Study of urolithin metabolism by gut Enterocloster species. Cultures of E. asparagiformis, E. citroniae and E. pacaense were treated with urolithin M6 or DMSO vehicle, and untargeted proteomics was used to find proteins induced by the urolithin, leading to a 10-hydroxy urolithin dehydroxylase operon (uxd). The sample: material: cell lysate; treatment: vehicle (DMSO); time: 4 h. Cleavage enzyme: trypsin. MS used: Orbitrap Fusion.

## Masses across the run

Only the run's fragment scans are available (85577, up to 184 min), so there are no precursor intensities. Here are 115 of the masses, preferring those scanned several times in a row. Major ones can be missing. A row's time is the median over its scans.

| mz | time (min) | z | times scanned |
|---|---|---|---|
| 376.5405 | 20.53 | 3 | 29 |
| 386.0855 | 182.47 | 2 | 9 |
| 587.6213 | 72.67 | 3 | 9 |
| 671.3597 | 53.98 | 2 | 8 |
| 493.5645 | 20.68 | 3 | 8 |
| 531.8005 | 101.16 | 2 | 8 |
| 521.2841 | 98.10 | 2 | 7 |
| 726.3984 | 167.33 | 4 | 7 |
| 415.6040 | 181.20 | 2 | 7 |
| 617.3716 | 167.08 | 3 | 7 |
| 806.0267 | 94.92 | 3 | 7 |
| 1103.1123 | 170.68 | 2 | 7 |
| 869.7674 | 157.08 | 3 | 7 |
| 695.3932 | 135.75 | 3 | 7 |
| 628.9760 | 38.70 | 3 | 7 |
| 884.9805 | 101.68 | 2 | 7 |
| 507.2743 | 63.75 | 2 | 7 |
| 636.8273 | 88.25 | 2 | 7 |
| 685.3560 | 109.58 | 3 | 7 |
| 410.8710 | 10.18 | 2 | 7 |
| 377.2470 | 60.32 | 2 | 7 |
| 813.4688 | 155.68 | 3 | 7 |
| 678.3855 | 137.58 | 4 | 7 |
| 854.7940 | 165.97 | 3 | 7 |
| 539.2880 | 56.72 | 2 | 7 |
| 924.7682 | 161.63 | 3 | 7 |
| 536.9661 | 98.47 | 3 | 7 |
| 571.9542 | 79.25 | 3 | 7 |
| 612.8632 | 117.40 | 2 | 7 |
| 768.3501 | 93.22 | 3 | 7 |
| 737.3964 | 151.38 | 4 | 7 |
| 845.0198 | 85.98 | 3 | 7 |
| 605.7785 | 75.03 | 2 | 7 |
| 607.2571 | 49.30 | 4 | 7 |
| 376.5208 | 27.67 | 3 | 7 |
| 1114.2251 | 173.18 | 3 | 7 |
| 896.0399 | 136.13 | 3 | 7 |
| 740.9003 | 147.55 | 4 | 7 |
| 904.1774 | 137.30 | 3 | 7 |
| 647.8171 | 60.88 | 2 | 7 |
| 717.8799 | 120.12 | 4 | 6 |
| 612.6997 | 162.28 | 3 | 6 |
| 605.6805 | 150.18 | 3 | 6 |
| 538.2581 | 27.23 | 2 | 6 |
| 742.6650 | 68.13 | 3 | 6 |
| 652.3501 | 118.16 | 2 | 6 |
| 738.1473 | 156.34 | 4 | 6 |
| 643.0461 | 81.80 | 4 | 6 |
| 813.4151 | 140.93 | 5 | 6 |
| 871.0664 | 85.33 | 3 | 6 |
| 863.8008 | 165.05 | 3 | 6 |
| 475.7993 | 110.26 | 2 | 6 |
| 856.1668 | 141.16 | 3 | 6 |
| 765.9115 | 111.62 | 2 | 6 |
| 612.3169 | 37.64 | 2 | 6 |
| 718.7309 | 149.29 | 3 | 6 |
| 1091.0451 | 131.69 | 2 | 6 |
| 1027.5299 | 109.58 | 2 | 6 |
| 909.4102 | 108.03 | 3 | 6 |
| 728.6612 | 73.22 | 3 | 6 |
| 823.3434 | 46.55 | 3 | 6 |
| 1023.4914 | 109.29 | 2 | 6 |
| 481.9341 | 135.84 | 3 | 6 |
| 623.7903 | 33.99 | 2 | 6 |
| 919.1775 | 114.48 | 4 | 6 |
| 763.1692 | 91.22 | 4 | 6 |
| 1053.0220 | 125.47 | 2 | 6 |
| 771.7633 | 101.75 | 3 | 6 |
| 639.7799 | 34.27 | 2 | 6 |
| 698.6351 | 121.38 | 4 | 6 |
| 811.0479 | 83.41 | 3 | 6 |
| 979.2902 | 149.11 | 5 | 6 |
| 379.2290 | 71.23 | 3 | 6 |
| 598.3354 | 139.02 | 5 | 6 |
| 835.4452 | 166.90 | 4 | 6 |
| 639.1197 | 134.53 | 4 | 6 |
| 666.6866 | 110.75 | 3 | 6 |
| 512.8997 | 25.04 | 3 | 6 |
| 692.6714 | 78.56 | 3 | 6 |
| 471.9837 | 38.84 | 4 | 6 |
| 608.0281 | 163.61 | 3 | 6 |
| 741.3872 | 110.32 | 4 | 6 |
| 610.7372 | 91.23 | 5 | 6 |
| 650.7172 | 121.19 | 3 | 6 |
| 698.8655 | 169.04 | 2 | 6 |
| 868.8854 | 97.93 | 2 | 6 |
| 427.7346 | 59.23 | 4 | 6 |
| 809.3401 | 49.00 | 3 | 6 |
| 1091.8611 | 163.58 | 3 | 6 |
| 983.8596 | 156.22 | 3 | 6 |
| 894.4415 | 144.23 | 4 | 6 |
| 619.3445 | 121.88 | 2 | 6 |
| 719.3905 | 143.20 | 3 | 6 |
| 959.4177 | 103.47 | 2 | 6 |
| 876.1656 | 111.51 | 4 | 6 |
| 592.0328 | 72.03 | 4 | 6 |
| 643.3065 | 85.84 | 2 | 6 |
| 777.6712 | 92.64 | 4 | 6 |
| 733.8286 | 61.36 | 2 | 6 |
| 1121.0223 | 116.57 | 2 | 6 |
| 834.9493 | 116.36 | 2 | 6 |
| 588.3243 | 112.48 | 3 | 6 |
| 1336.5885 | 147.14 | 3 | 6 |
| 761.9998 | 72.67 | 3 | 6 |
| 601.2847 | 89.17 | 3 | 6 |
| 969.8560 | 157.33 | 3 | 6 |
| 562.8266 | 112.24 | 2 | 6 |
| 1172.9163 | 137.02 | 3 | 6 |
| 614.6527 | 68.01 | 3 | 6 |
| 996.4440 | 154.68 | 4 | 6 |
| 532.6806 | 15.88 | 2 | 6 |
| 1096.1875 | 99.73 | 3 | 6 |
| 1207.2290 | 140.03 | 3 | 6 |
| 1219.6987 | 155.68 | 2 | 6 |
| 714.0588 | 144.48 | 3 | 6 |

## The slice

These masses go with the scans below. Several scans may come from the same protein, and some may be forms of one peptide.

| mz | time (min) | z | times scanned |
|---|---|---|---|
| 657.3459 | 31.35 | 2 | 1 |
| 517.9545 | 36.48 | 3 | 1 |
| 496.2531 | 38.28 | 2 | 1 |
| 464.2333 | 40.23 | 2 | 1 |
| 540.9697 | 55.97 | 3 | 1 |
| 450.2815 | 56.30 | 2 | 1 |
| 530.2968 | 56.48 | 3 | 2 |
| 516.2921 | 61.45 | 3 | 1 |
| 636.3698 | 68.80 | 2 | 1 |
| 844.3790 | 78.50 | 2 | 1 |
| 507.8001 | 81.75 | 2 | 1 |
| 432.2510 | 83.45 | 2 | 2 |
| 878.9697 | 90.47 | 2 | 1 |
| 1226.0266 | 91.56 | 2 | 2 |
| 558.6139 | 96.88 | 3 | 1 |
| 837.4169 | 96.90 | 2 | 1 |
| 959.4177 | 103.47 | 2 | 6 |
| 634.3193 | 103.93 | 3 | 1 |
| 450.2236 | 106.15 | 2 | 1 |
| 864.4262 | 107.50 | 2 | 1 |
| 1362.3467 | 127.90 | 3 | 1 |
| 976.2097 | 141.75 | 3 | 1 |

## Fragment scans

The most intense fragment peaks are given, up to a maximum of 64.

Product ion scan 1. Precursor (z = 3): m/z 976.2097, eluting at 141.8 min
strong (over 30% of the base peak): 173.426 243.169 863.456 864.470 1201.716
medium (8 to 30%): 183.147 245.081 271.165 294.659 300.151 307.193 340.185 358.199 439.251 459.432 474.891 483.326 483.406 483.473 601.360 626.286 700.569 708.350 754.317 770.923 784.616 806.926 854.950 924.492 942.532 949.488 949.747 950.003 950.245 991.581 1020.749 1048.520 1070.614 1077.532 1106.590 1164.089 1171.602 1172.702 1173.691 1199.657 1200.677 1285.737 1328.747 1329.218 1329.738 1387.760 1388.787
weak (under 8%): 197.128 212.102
Possible peptides: unknown

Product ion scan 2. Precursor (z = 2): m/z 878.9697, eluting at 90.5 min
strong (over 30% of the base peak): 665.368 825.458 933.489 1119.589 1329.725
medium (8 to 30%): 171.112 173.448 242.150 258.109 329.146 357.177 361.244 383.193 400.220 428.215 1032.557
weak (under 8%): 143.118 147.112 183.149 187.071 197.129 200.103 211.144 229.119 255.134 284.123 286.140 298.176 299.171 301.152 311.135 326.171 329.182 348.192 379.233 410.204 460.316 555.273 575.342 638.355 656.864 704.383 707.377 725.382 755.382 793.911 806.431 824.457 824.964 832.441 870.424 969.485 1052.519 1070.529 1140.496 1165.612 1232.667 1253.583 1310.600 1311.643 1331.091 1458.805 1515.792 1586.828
Possible peptides:
- VAAGEPLSVTQEDVTIK (99%)
From: Biotin carboxylase (WMQ36_01540, A0ABV1D3I4, Enterocloster hominis)
Peak identities: 143.12: a2, 147.11: y1, 171.11: b2, 183.15: int PL-CO, 187.07: int GE, 200.10: int AAG, 211.14: int PL, 242.15: b3, 258.11: int QE, 284.12: int GEP, 298.18: int PLS, 299.17: b4, 329.15: int AAGE, 329.18: int VTQ, 361.24: y3, 400.22: a5, 410.20: b5-H2O, 428.22: b5, 460.32: y4, 575.34: y5, 638.36: b7, 665.37: y12++, 704.38: y6, 707.38: b8-H2O, 725.38: b8, 793.91: y15++, 824.46: b9, 832.44: y7, 933.49: y8, 1032.56: y9, 1119.59: y10, 1232.67: y11, 1329.73: y12, 1515.79: y14, 1586.83: y15
Another precursor seems to contribute: ALYVGISNYQADEASR (2+, m/z 878.93): 348.19: b3, 1140.50: y10, 1253.58: y11, 1310.60: y12

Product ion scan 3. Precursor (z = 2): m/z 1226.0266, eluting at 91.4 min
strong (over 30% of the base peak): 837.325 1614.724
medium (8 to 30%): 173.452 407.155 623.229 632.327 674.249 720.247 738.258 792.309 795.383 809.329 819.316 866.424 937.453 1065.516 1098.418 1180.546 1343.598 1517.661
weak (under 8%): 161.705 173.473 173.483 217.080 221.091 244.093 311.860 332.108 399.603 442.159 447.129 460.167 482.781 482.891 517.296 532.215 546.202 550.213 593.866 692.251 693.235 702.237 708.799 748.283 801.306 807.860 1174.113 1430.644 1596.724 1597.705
Possible peptides:
- YGADTDDVPSSYDQAAYDQEIK (99%)
From: Probable nitronate monooxygenase (CLOSTASPAR_01140, C0CVY6, [Clostridium] asparagiforme)
Peak identities: 217.08: int DT, 221.09: b2, 244.09: int DQ, 332.11: int DTD, 407.16: b4, 517.30: y4, 550.21: int PSSYD, 623.23: b6, 632.33: y5, 720.25: b7-H2O, 738.26: b7, 795.38: y6, 807.86: y14++, 809.33: a8, 819.32: b8-H2O, 837.33: b8, 866.42: y7, 937.45: y8, 1065.52: y9, 1180.55: y10, 1343.60: y11, 1430.64: y12, 1517.66: y13, 1596.72: y14-H2O, 1597.71: y14-NH3, 1614.72: y14

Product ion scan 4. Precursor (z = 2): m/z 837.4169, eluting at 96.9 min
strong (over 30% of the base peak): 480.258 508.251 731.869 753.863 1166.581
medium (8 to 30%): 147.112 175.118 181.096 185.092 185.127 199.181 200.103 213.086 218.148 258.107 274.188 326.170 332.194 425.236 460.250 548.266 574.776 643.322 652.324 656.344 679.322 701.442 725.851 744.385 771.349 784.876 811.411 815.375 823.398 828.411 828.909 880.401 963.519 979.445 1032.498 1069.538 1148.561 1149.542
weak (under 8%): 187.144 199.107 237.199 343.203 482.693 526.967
Possible peptides:
- ADAIHPGFGFLSENAK (99%)
From: Biotin carboxylase (WMQ36_01540, A0ABV1D3I4, Enterocloster hominis)
Peak identities: 147.11: y1, 185.13: int AI, 218.15: y2, 258.11: b3, 332.19: y3, 480.26: a5, 508.25: b5, 548.27: y5, 643.32: y12-H2O++, 652.32: y12++, 744.39: y14++, 828.41: prec-H2O++, 828.91: prec-NH3++, 1069.54: y10, 1148.56: y11-H2O, 1166.58: y11

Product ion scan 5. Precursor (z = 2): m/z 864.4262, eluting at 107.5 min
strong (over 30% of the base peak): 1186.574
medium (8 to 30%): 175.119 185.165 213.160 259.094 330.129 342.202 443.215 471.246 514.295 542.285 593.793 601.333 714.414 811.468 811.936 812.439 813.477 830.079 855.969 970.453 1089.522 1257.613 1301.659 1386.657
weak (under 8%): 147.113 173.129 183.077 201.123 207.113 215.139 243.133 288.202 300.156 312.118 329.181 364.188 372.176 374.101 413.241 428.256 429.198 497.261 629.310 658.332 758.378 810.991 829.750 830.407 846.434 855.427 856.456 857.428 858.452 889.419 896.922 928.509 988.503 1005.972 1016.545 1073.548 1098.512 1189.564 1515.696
Possible peptides:
- VLEEAPC[+58.0055]DVISPELR (90%)
From: Biotin carboxylase (WMQ36_01540, A0ABV1D3I4, Enterocloster hominis)
Peak identities: 173.13: int IS-CO, 175.12: y1, 185.17: a2, 201.12: int IS, 213.16: b2, 215.14: int LE-CO, 243.13: int LE, 259.09: int EE, 288.20: y2, 312.12: int EEA-H2O, 330.13: int EEA, 342.20: b3, 372.18: int LEE, 374.10: int PC[+58.0055]D, 443.22: int LEEA, 471.25: b4, 514.30: y4, 542.29: b5, 593.79: y10++, 601.33: y5, 629.31: y11++, 714.41: y6, 813.48: y7, 855.43: prec-H2O++, 928.51: y8, 1089.52: y9, 1186.57: y10, 1257.61: y11, 1386.66: y12, 1515.70: y13

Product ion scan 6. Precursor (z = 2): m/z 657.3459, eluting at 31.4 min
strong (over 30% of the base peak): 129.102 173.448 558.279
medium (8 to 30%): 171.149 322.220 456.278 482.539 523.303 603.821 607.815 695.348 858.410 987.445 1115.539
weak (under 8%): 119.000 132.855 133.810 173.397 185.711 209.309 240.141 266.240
Possible peptides:
- VVKEYGDKYGR (99%)
From: Probable nitronate monooxygenase (CLOSTASPAR_01140, C0CVY6, [Clostridium] asparagiforme)
Peak identities: 171.15: a2, 456.28: b4, 523.30: y4, 558.28: y9++, 607.82: y10++, 695.35: y6, 858.41: y7, 987.45: y8, 1115.54: y9

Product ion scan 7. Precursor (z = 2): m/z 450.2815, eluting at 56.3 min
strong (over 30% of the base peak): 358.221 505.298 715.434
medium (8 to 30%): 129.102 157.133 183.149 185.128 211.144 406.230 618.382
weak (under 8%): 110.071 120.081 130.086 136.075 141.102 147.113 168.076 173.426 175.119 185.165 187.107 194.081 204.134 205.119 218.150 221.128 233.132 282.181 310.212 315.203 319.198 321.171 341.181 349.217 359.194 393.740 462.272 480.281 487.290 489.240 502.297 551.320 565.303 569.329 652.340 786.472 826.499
Possible peptides:
- LAPIVSTAK (99%)
From: Probable nitronate monooxygenase (CLOSTASPAR_01140, C0CVY6, [Clostridium] asparagiforme)
Peak identities: 129.10: y1-H2O, 130.09: y1-NH3, 147.11: y1, 157.13: a2, 183.15: int PI-CO, 185.13: b2, 187.11: int VS, 211.14: int PI, 218.15: y2, 282.18: b3, 310.21: int PIV, 319.20: y3, 349.22: y7-H2O++, 358.22: y7++, 359.19: int VSTA, 393.74: y8++, 406.23: y4, 487.29: y5-H2O, 505.30: y5, 569.33: int PIVSTA, 618.38: y6, 715.43: y7, 786.47: y8

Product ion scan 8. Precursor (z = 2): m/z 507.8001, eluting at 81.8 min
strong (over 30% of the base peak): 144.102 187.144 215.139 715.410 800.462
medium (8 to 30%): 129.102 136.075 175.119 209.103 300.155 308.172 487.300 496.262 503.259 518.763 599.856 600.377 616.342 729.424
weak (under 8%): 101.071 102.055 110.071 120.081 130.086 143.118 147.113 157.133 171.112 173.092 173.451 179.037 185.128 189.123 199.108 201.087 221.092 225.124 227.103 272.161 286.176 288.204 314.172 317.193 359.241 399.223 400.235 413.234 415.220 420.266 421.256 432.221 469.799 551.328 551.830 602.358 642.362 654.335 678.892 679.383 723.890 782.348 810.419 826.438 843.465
Possible peptides:
- TLAELQAIR (99%)
From: (2Fe-2S) ferredoxin domain-containing protein (ABID13_003478, A0A3E2VPH4, Enterocloster citroniae)
Peak identities: 101.07: imm Q, 102.06: imm E, 157.13: int LA-CO, 173.09: int AE-CO, 175.12: y1, 185.13: int LA, 187.14: a2, 201.09: int AE, 215.14: b2, 286.18: b3, 288.20: y2, 314.17: int LAE, 359.24: y3, 415.22: b4, 487.30: y4, 600.38: y5, 729.42: y6, 800.46: y7

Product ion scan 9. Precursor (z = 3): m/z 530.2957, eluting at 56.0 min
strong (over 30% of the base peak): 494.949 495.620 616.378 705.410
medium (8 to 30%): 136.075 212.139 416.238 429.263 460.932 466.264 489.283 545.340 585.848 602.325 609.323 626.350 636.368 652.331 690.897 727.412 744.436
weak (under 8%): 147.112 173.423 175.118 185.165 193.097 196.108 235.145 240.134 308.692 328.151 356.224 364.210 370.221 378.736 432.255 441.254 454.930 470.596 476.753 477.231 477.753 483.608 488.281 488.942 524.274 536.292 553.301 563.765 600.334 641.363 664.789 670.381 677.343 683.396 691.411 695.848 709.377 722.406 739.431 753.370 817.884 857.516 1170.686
Possible peptides:
- [Acetyl]-M[Oxidation]KTLAELQAIREK (98%)
From: (2Fe-2S) ferredoxin domain-containing protein (ABID13_003478, A0A3E2VPH4, Enterocloster citroniae)
Peak identities: 147.11: y1, 308.69: y5++, 364.21: y6-NH3++, 429.26: y7++, 432.26: y3, 545.34: y4, 585.85: y10++, 616.38: y5, 636.37: y11++, 691.41: y12-H2O++, 727.41: y6-NH3, 744.44: y6, 857.52: y7, 1170.69: y10

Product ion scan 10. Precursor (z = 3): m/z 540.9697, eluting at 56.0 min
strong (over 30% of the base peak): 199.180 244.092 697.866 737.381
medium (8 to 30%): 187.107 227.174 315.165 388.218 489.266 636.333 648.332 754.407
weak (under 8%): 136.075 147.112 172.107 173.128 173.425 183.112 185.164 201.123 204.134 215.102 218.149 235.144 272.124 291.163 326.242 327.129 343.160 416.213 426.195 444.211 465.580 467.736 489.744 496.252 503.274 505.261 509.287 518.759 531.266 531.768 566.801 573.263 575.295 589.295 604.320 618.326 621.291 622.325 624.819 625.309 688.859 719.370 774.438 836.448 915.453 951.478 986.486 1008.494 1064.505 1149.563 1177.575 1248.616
Possible peptides:
- LIVYDKDRESAIAK (99%)
From: Biotin carboxylase (WMQ36_01540, A0ABV1D3I4, Enterocloster hominis)
Peak identities: 136.08: imm Y, 147.11: y1, 199.18: a2, 201.12: y2-NH3, 218.15: y2, 227.17: b2, 326.24: b3, 465.58: y12+++, 503.27: y13+++, 509.29: y9++, 566.80: b9++, 648.33: y11++, 688.86: y12-H2O++, 697.87: y12++, 754.41: y13++, 774.44: y7

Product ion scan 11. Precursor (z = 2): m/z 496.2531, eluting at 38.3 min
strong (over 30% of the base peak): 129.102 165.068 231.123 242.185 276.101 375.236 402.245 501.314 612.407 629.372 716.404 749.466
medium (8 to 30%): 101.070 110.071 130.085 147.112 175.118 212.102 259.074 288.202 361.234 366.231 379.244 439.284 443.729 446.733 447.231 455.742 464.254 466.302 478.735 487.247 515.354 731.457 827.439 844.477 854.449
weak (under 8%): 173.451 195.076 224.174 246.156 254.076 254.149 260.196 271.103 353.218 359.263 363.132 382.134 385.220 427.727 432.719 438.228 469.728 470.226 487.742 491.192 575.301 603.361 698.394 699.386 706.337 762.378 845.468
Possible peptides:
- M[Oxidation]QSQVNLR (99%)
From: (2Fe-2S) ferredoxin domain-containing protein (ABID13_003478, A0A3E2VPH4, Enterocloster citroniae)
Peak identities: 101.07: imm Q, 175.12: y1, 212.10: b2-CH4SO, 259.07: b2-NH3, 276.10: b2, 288.20: y2, 363.13: b3, 385.22: y3-NH3, 402.25: y3, 464.25: prec-CH4SO++, 487.25: prec-H2O++, 487.74: prec-NH3++, 491.19: b4, 501.31: y4, 629.37: y5, 698.39: y6-H2O, 699.39: y6-NH3, 716.40: y6, 827.44: y7-NH3
Another precursor seems to contribute: IKHPGVVLK (2+, m/z 495.83): 147.11: y1, 242.19: b2, 260.20: y2, 359.26: y3, 379.24: b3, 515.35: y5, 612.41: y6, 731.46: b7, 749.47: y7

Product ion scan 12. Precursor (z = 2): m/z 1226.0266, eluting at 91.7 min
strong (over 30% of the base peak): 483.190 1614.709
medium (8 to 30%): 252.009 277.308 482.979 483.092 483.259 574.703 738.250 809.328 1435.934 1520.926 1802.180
Possible peptides:
- YGADTDDVPSSYDQAAYDQEIK (60%)
From: Probable nitronate monooxygenase (CLOSTASPAR_01140, C0CVY6, [Clostridium] asparagiforme), if the peptide is right
Peak identities: 738.25: b7, 1614.71: y14

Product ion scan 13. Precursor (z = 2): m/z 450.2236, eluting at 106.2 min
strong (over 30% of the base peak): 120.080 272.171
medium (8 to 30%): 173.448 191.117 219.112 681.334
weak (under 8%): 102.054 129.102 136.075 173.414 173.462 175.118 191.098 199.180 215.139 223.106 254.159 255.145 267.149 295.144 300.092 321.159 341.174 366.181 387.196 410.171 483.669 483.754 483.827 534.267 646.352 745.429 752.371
Possible peptides:
- FAFFDPR (99%)
From: Probable multidrug resistance protein NorM (CLOSTASPAR_04192, C0D4J8, [Clostridium] asparagiforme)
Peak identities: 120.08: imm F, 175.12: y1, 191.12: a2, 219.11: b2, 254.16: y2-H2O, 255.15: y2-NH3, 267.15: int FF-CO, 272.17: y2, 295.14: int FF, 341.17: y5++, 366.18: b3, 387.20: y3, 410.17: int FFD, 534.27: y4, 681.33: y5, 752.37: y6

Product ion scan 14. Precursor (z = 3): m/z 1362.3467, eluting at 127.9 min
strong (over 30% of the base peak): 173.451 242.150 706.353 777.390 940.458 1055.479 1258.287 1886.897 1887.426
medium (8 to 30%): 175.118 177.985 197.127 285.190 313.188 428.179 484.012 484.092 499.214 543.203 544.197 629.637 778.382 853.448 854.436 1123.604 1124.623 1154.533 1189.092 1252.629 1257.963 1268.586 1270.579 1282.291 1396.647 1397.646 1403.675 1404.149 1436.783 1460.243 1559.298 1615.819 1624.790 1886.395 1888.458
Possible peptides:
- GAIAPGSDADIVVLRPGVDDVVTAGDQ[Deamidated]VQNVDYAPFEGTR (40%)
- GAIAPGSDADIVVLRPGVDDVVTAGDQVQNVDYAPFEGTR picked at isotope +1 (35%)
- GAIAPGSDADIVVLRPGVDDVVTAGDQVQ[Deamidated]NVDYAPFEGTR (10%)
From: Dihydropyrimidinase (hydA, A0A3E2VBY2, Enterocloster citroniae)
Peak identities under the best match: 175.12: y1, 242.15: b3, 285.19: a4, 313.19: b4, 428.18: int PGSDA, 543.20: int PGSDAD, 706.35: y6, 777.39: y7, 940.46: y8, 1055.48: y9, 1154.53: y10, 1268.59: y11, 1396.65: y12, 1397.65: y12 isotope, 1403.68: y26++, 1559.30: y29++, 1615.82: y30++, 1624.79: y14, 1886.90: y36++

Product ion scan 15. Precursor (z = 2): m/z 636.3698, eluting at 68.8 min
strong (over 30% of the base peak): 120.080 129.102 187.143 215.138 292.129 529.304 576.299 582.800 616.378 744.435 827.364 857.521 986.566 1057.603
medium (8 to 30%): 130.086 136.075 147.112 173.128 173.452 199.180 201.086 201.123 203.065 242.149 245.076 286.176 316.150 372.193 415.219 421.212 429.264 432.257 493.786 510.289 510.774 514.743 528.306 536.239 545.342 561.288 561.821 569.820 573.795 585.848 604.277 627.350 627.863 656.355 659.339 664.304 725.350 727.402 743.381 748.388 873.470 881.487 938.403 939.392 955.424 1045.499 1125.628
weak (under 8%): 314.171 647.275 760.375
Against scan 8, this peptide measures about 257.14 Da heavier. The peaks in common include that scan's b2, b3 and b4. Shifted by that mass: scan 8's y1 to 432.26 (y3 here), y2 to 545.34 (y4 here), y3 to 616.38 (y5 here), y4 to 744.44 (y6 here), y5 to 857.52 (y7 here).
Possible peptides:
- TLAELQAIREK (99%)
From: (2Fe-2S) ferredoxin domain-containing protein (ABID13_003478, A0A3E2VPH4, Enterocloster citroniae)
Peak identities: 129.10: y1-H2O, 130.09: y1-NH3, 147.11: y1, 187.14: a2, 201.09: int AE, 215.14: b2, 242.15: int LQ, 286.18: b3, 314.17: int LAE, 415.22: b4, 429.26: y7++, 432.26: y3, 493.79: y8++, 510.29: b5-H2O, 528.31: b5, 529.30: y9++, 545.34: y4, 585.85: y10++, 616.38: y5, 627.86: prec-NH3++, 656.36: b6, 727.40: b7, 744.44: y6, 857.52: y7, 986.57: y8, 1057.60: y9, 1125.63: b10

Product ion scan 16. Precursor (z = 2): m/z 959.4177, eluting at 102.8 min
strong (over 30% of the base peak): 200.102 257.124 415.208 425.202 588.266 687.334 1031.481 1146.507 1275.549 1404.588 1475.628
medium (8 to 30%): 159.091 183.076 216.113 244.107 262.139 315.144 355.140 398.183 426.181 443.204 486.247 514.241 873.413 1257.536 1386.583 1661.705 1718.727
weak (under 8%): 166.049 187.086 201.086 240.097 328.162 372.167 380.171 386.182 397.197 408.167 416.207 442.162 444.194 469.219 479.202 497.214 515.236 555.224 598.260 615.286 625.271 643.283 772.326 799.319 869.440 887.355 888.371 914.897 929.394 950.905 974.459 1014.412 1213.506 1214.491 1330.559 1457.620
Possible peptides: unknown

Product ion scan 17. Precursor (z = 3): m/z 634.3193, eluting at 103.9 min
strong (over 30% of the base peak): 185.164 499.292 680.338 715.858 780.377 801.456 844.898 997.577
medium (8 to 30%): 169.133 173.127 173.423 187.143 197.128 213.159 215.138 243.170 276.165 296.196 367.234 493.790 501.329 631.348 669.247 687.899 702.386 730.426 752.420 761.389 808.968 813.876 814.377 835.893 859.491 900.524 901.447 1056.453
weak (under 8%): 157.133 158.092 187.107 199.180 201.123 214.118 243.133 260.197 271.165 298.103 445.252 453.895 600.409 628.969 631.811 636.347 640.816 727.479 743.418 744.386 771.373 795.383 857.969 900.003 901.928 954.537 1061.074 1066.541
Possible peptides:
- VLEEAPC[+58.0055]DVISADLRGR (90%)
From: a variant or close relative of Biotin carboxylase (WMQ36_01540, A0ABV1D3I4, Enterocloster hominis)
Peak identities: 158.09: y1-NH3, 185.16: a2, 213.16: b2, 493.79: y9++, 501.33: y4, 631.81: y11++, 680.34: y12++, 715.86: y13++, 771.37: y14-H2O++, 780.38: y14++, 835.89: y15-H2O++, 844.90: y15++, 901.45: y16++

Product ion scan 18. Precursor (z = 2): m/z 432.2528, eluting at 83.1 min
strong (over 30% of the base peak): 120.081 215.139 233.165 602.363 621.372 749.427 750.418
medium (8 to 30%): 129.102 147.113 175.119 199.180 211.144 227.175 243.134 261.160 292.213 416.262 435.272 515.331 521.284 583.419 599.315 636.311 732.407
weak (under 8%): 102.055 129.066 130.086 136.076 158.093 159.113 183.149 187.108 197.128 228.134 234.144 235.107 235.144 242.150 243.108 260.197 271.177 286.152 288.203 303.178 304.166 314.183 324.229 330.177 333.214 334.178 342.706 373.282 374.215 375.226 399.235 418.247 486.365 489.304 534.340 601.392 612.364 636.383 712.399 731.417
Possible peptides:
- IESVFLR (99%)
From: Dihydropyrimidinase (hydA, A0A3E2VBY2, Enterocloster citroniae)
Peak identities: 102.06: imm E, 120.08: imm F, 158.09: y1-NH3, 175.12: y1, 215.14: a2, 243.13: b2, 271.18: y2-NH3, 288.20: y2, 334.18: int SVF, 418.25: y3-NH3, 435.27: y3, 534.34: y4, 621.37: y5, 732.41: y6-H2O, 750.42: y6
Another precursor seems to contribute: AGNVKELPLIIK (3+, m/z 432.27): 129.07: b2, 147.11: y1, 243.11: b3, 260.20: y2, 373.28: y3, 486.37: y4, 583.42: y5, 599.32: b6, 712.40: b7

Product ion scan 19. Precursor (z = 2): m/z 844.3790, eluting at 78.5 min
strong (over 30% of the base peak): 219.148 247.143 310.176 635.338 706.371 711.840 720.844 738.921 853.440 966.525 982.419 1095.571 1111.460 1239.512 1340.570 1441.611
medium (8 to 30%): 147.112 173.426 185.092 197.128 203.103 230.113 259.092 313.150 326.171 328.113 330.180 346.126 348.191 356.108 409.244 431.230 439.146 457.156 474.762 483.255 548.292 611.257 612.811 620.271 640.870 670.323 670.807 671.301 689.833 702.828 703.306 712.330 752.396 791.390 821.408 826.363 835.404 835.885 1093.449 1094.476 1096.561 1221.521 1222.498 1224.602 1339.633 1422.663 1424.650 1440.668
Possible peptides:
- FVTTQEC[+58.0055]DAPEVYK (90%)
From: Probable nitronate monooxygenase (CLOSTASPAR_01140, C0CVY6, [Clostridium] asparagiforme)
Peak identities: 147.11: y1, 185.09: int TT-H2O, 203.10: int TT, 219.15: a2, 230.11: int TQ, 247.14: b2, 310.18: y2, 326.17: int PEV, 330.18: b3-H2O, 348.19: b3, 409.24: y3, 431.23: b4-H2O, 611.26: y10-H2O++, 635.34: y5, 706.37: y6, 821.41: y7, 982.42: y8, 1093.45: y9-H2O, 1111.46: y9, 1221.52: y10-H2O, 1222.50: y10-NH3, 1239.51: y10, 1340.57: y11, 1441.61: y12
Another precursor seems to contribute: KPQEPTATIEEDTLD (2+, m/z 843.91): 483.26: b4, 752.40: b7, 853.44: b8, 966.53: b9, 1095.57: b10, 1224.60: b11, 1339.63: b12

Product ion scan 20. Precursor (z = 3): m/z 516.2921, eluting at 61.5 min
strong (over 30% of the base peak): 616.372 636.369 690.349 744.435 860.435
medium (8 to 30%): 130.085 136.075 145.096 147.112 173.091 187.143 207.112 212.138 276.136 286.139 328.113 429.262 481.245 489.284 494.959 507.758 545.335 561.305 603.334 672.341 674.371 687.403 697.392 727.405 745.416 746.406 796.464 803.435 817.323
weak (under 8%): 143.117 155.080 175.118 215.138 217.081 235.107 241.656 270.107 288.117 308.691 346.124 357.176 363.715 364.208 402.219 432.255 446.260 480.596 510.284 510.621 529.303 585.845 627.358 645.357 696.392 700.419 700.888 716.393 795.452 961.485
Relative to scan 9, this peptide measures about 42.01 Da lighter. Recurring here: that scan's y1, y3, y4, y5, y5++, y6, y7++ and y10++.
Possible peptides:
- M[Oxidation]KTLAELQAIREK (99%)
From: (2Fe-2S) ferredoxin domain-containing protein (ABID13_003478, A0A3E2VPH4, Enterocloster citroniae)
Peak identities: 130.09: y1-NH3, 147.11: y1, 187.14: int TL-CO, 212.14: b2-CH4SO, 215.14: int TL, 276.14: b2, 308.69: y5++, 363.72: y6-H2O++, 364.21: y6-NH3++, 402.22: b7++, 429.26: y7++, 432.26: y3, 494.96: prec-CH4SO+++, 510.28: prec-H2O+++, 510.62: prec-NH3+++, 529.30: y9++, 545.34: y4, 561.31: b5, 585.85: y10++, 616.37: y5, 627.36: b11-H2O++, 636.37: b11++, 672.34: b6-H2O, 690.35: b6, 700.42: y12++, 700.89: b12++, 727.41: y6-NH3, 744.44: y6, 803.44: b7

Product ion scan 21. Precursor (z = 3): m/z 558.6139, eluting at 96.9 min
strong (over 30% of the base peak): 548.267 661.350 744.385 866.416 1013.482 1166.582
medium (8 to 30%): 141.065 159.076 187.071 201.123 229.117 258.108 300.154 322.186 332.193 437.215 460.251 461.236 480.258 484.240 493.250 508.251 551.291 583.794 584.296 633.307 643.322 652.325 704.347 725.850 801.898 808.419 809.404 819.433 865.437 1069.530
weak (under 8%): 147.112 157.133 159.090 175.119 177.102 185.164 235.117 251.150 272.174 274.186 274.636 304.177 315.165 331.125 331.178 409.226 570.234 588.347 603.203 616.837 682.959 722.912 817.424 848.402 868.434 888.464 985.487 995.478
The same neutral mass as scan 4, in a different charge state and at about the same time. Shared peaks include that scan's b5, y1, y3, y5, y10, y11, y12++ and y14++.
Possible peptides:
- ADAIHPGFGFLSENAK (99%)
From: Biotin carboxylase (WMQ36_01540, A0ABV1D3I4, Enterocloster hominis)
Peak identities: 147.11: y1, 159.08: a2, 187.07: b2, 201.12: y2-NH3, 235.12: int HP, 251.15: int IH, 258.11: b3, 274.64: y5++, 300.15: int DAI, 315.17: y3-NH3, 322.19: int AIH, 331.13: int SEN, 331.18: y6++, 332.19: y3, 437.22: int DAIH, 461.24: y4, 480.26: a5, 508.25: b5, 548.27: y5, 583.79: y11++, 584.30: y11++ isotope, 643.32: y12-H2O++, 652.33: y12++, 661.35: y6, 744.39: y14++, 801.90: y15++, 808.42: y7, 848.40: b9-H2O, 865.44: y8, 866.42: b9, 985.49: a10, 995.48: b10-H2O, 1013.48: b10, 1069.53: y10, 1166.58: y11

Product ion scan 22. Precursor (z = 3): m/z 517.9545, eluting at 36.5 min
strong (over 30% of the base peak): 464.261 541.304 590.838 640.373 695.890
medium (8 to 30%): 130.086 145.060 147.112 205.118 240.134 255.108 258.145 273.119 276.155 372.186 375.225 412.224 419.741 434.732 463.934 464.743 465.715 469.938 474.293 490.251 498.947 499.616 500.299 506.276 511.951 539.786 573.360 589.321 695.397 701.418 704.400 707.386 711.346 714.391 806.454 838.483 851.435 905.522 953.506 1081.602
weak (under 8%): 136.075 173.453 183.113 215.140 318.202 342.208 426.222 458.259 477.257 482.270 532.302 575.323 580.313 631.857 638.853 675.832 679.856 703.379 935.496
Possible peptides:
- GSQVVKDHQVVVEK (99%)
From: Dihydropyrimidinase (hydA, A0A3E2VBY2, Enterocloster citroniae)
Peak identities: 130.09: y1-NH3, 145.06: b2, 147.11: y1, 255.11: b3-H2O, 258.15: y2-H2O, 273.12: b3, 276.16: y2, 342.21: y6-H2O++, 372.19: b4, 375.23: y3, 419.74: y7++, 426.22: b8++, 464.26: int HQVV, 469.94: y12+++, 474.29: y4, 477.26: y8++, 490.25: b9++, 498.95: y13+++, 511.95: prec-H2O+++, 532.30: y9-H2O++, 539.79: b10++, 541.30: y9++, 573.36: y5, 580.31: b11-H2O++, 589.32: b11++, 590.84: y10++, 631.86: y11-NH3++, 638.85: b12++, 640.37: y11++, 695.40: y12-H2O++, 695.89: y12-NH3++, 701.42: y6, 703.38: b13++, 704.40: y12++, 838.48: y7, 851.44: b8, 935.50: y8-H2O, 953.51: y8, 1081.60: y9

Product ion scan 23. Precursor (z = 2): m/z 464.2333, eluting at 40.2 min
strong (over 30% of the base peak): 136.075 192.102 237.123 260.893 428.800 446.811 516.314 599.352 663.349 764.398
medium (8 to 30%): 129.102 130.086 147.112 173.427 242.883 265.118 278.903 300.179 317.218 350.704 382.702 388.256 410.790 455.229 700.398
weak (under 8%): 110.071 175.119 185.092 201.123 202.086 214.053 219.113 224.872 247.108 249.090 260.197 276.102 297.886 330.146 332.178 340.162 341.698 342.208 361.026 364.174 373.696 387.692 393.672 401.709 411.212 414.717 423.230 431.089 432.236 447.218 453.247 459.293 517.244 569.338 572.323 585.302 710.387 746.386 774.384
Possible peptides:
- YTM[Oxidation]GAAGLK (99%)
From: (2Fe-2S) ferredoxin domain-containing protein (ABID13_003478, A0A3E2VPH4, Enterocloster citroniae)
Peak identities: 129.10: y1-H2O, 130.09: y1-NH3, 136.08: imm Y, 147.11: y1, 237.12: a2, 247.11: b2-H2O, 249.09: int TM[Oxidation], 260.20: y2, 265.12: b2, 276.10: int M[Oxidation]GA, 300.18: y7-CH4SO++, 317.22: y3, 332.18: y7++, 350.70: y8-CH4SO++, 373.70: y8-H2O++, 382.70: y8++, 388.26: y4, 432.24: prec-CH4SO++, 455.23: prec-H2O++, 459.29: y5, 516.31: y6, 599.35: y7-CH4SO, 663.35: y7, 700.40: y8-CH4SO, 746.39: y8-H2O, 764.40: y8

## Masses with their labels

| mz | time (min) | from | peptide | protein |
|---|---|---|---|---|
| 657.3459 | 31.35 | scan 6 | VVKEYGDKYGR | Probable nitronate monooxygenase (C0CVY6) |
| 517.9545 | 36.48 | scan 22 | GSQVVKDHQVVVEK | hydA |
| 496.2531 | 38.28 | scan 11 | M[Oxidation]QSQVNLR | (2Fe-2S) ferredoxin domain-containing protein (A0A3E2VPH4) |
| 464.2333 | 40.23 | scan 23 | YTM[Oxidation]GAAGLK | (2Fe-2S) ferredoxin domain-containing protein (A0A3E2VPH4) |
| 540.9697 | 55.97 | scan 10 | LIVYDKDRESAIAK | Biotin carboxylase (A0ABV1D3I4) |
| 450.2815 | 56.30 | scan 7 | LAPIVSTAK | Probable nitronate monooxygenase (C0CVY6) |
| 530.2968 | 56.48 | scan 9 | [Acetyl]-M[Oxidation]KTLAELQAIREK | (2Fe-2S) ferredoxin domain-containing protein (A0A3E2VPH4) |
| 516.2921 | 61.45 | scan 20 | M[Oxidation]KTLAELQAIREK | (2Fe-2S) ferredoxin domain-containing protein (A0A3E2VPH4) |
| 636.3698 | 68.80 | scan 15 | TLAELQAIREK | (2Fe-2S) ferredoxin domain-containing protein (A0A3E2VPH4) |
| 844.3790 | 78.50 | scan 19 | FVTTQEC[+58.0055]DAPEVYK | Probable nitronate monooxygenase (C0CVY6) |
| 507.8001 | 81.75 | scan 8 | TLAELQAIR | (2Fe-2S) ferredoxin domain-containing protein (A0A3E2VPH4) |
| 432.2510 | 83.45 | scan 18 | IESVFLR | hydA |
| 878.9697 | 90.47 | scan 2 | VAAGEPLSVTQEDVTIK | Biotin carboxylase (A0ABV1D3I4) |
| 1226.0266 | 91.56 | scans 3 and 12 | YGADTDDVPSSYDQAAYDQEIK | Probable nitronate monooxygenase (C0CVY6) |
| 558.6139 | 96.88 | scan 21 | ADAIHPGFGFLSENAK | Biotin carboxylase (A0ABV1D3I4) |
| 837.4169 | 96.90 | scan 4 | ADAIHPGFGFLSENAK | Biotin carboxylase (A0ABV1D3I4) |
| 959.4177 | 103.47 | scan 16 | unknown | - |
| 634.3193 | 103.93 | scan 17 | VLEEAPC[+58.0055]DVISADLRGR | a variant or close relative of Biotin carboxylase (A0ABV1D3I4) |
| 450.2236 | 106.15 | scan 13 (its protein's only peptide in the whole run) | FAFFDPR | Probable multidrug resistance protein NorM (C0D4J8) (rests on one peptide) |
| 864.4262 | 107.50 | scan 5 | VLEEAPC[+58.0055]DVISPELR | Biotin carboxylase (A0ABV1D3I4) |
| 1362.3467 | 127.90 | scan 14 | GAIAPGSDADIVVLRPGVDDVVTAGDQ[Deamidated]VQNVDYAPFEGTR (uncertain) | hydA |
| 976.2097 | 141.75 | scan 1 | unknown | - |

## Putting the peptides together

- Scans 2, 4, 5, 10, 17 and 21: 5 peptides of Biotin carboxylase (WMQ36_01540, A0ABV1D3I4, Enterocloster hominis) or of its close relatives.
- Scans 3, 6, 7 and 19: 4 peptides of Probable nitronate monooxygenase (CLOSTASPAR_01140, C0CVY6, [Clostridium] asparagiforme). These scans cover residues 142-150, 191-212, 217-227 and 260-273 of its 378 residues. Scan 12 may belong here too.
- Scans 8, 9, 11, 15, 20 and 23: 5 peptides of (2Fe-2S) ferredoxin domain-containing protein (ABID13_003478, A0A3E2VPH4, Enterocloster citroniae). These scans cover residues 1-21 and 117-125 of its 125 residues.
- Scans 14, 18 and 22: 3 peptides of Dihydropyrimidinase (hydA, A0A3E2VBY2, Enterocloster citroniae). These scans cover residues 384-423 and 428-448 of its 460 residues.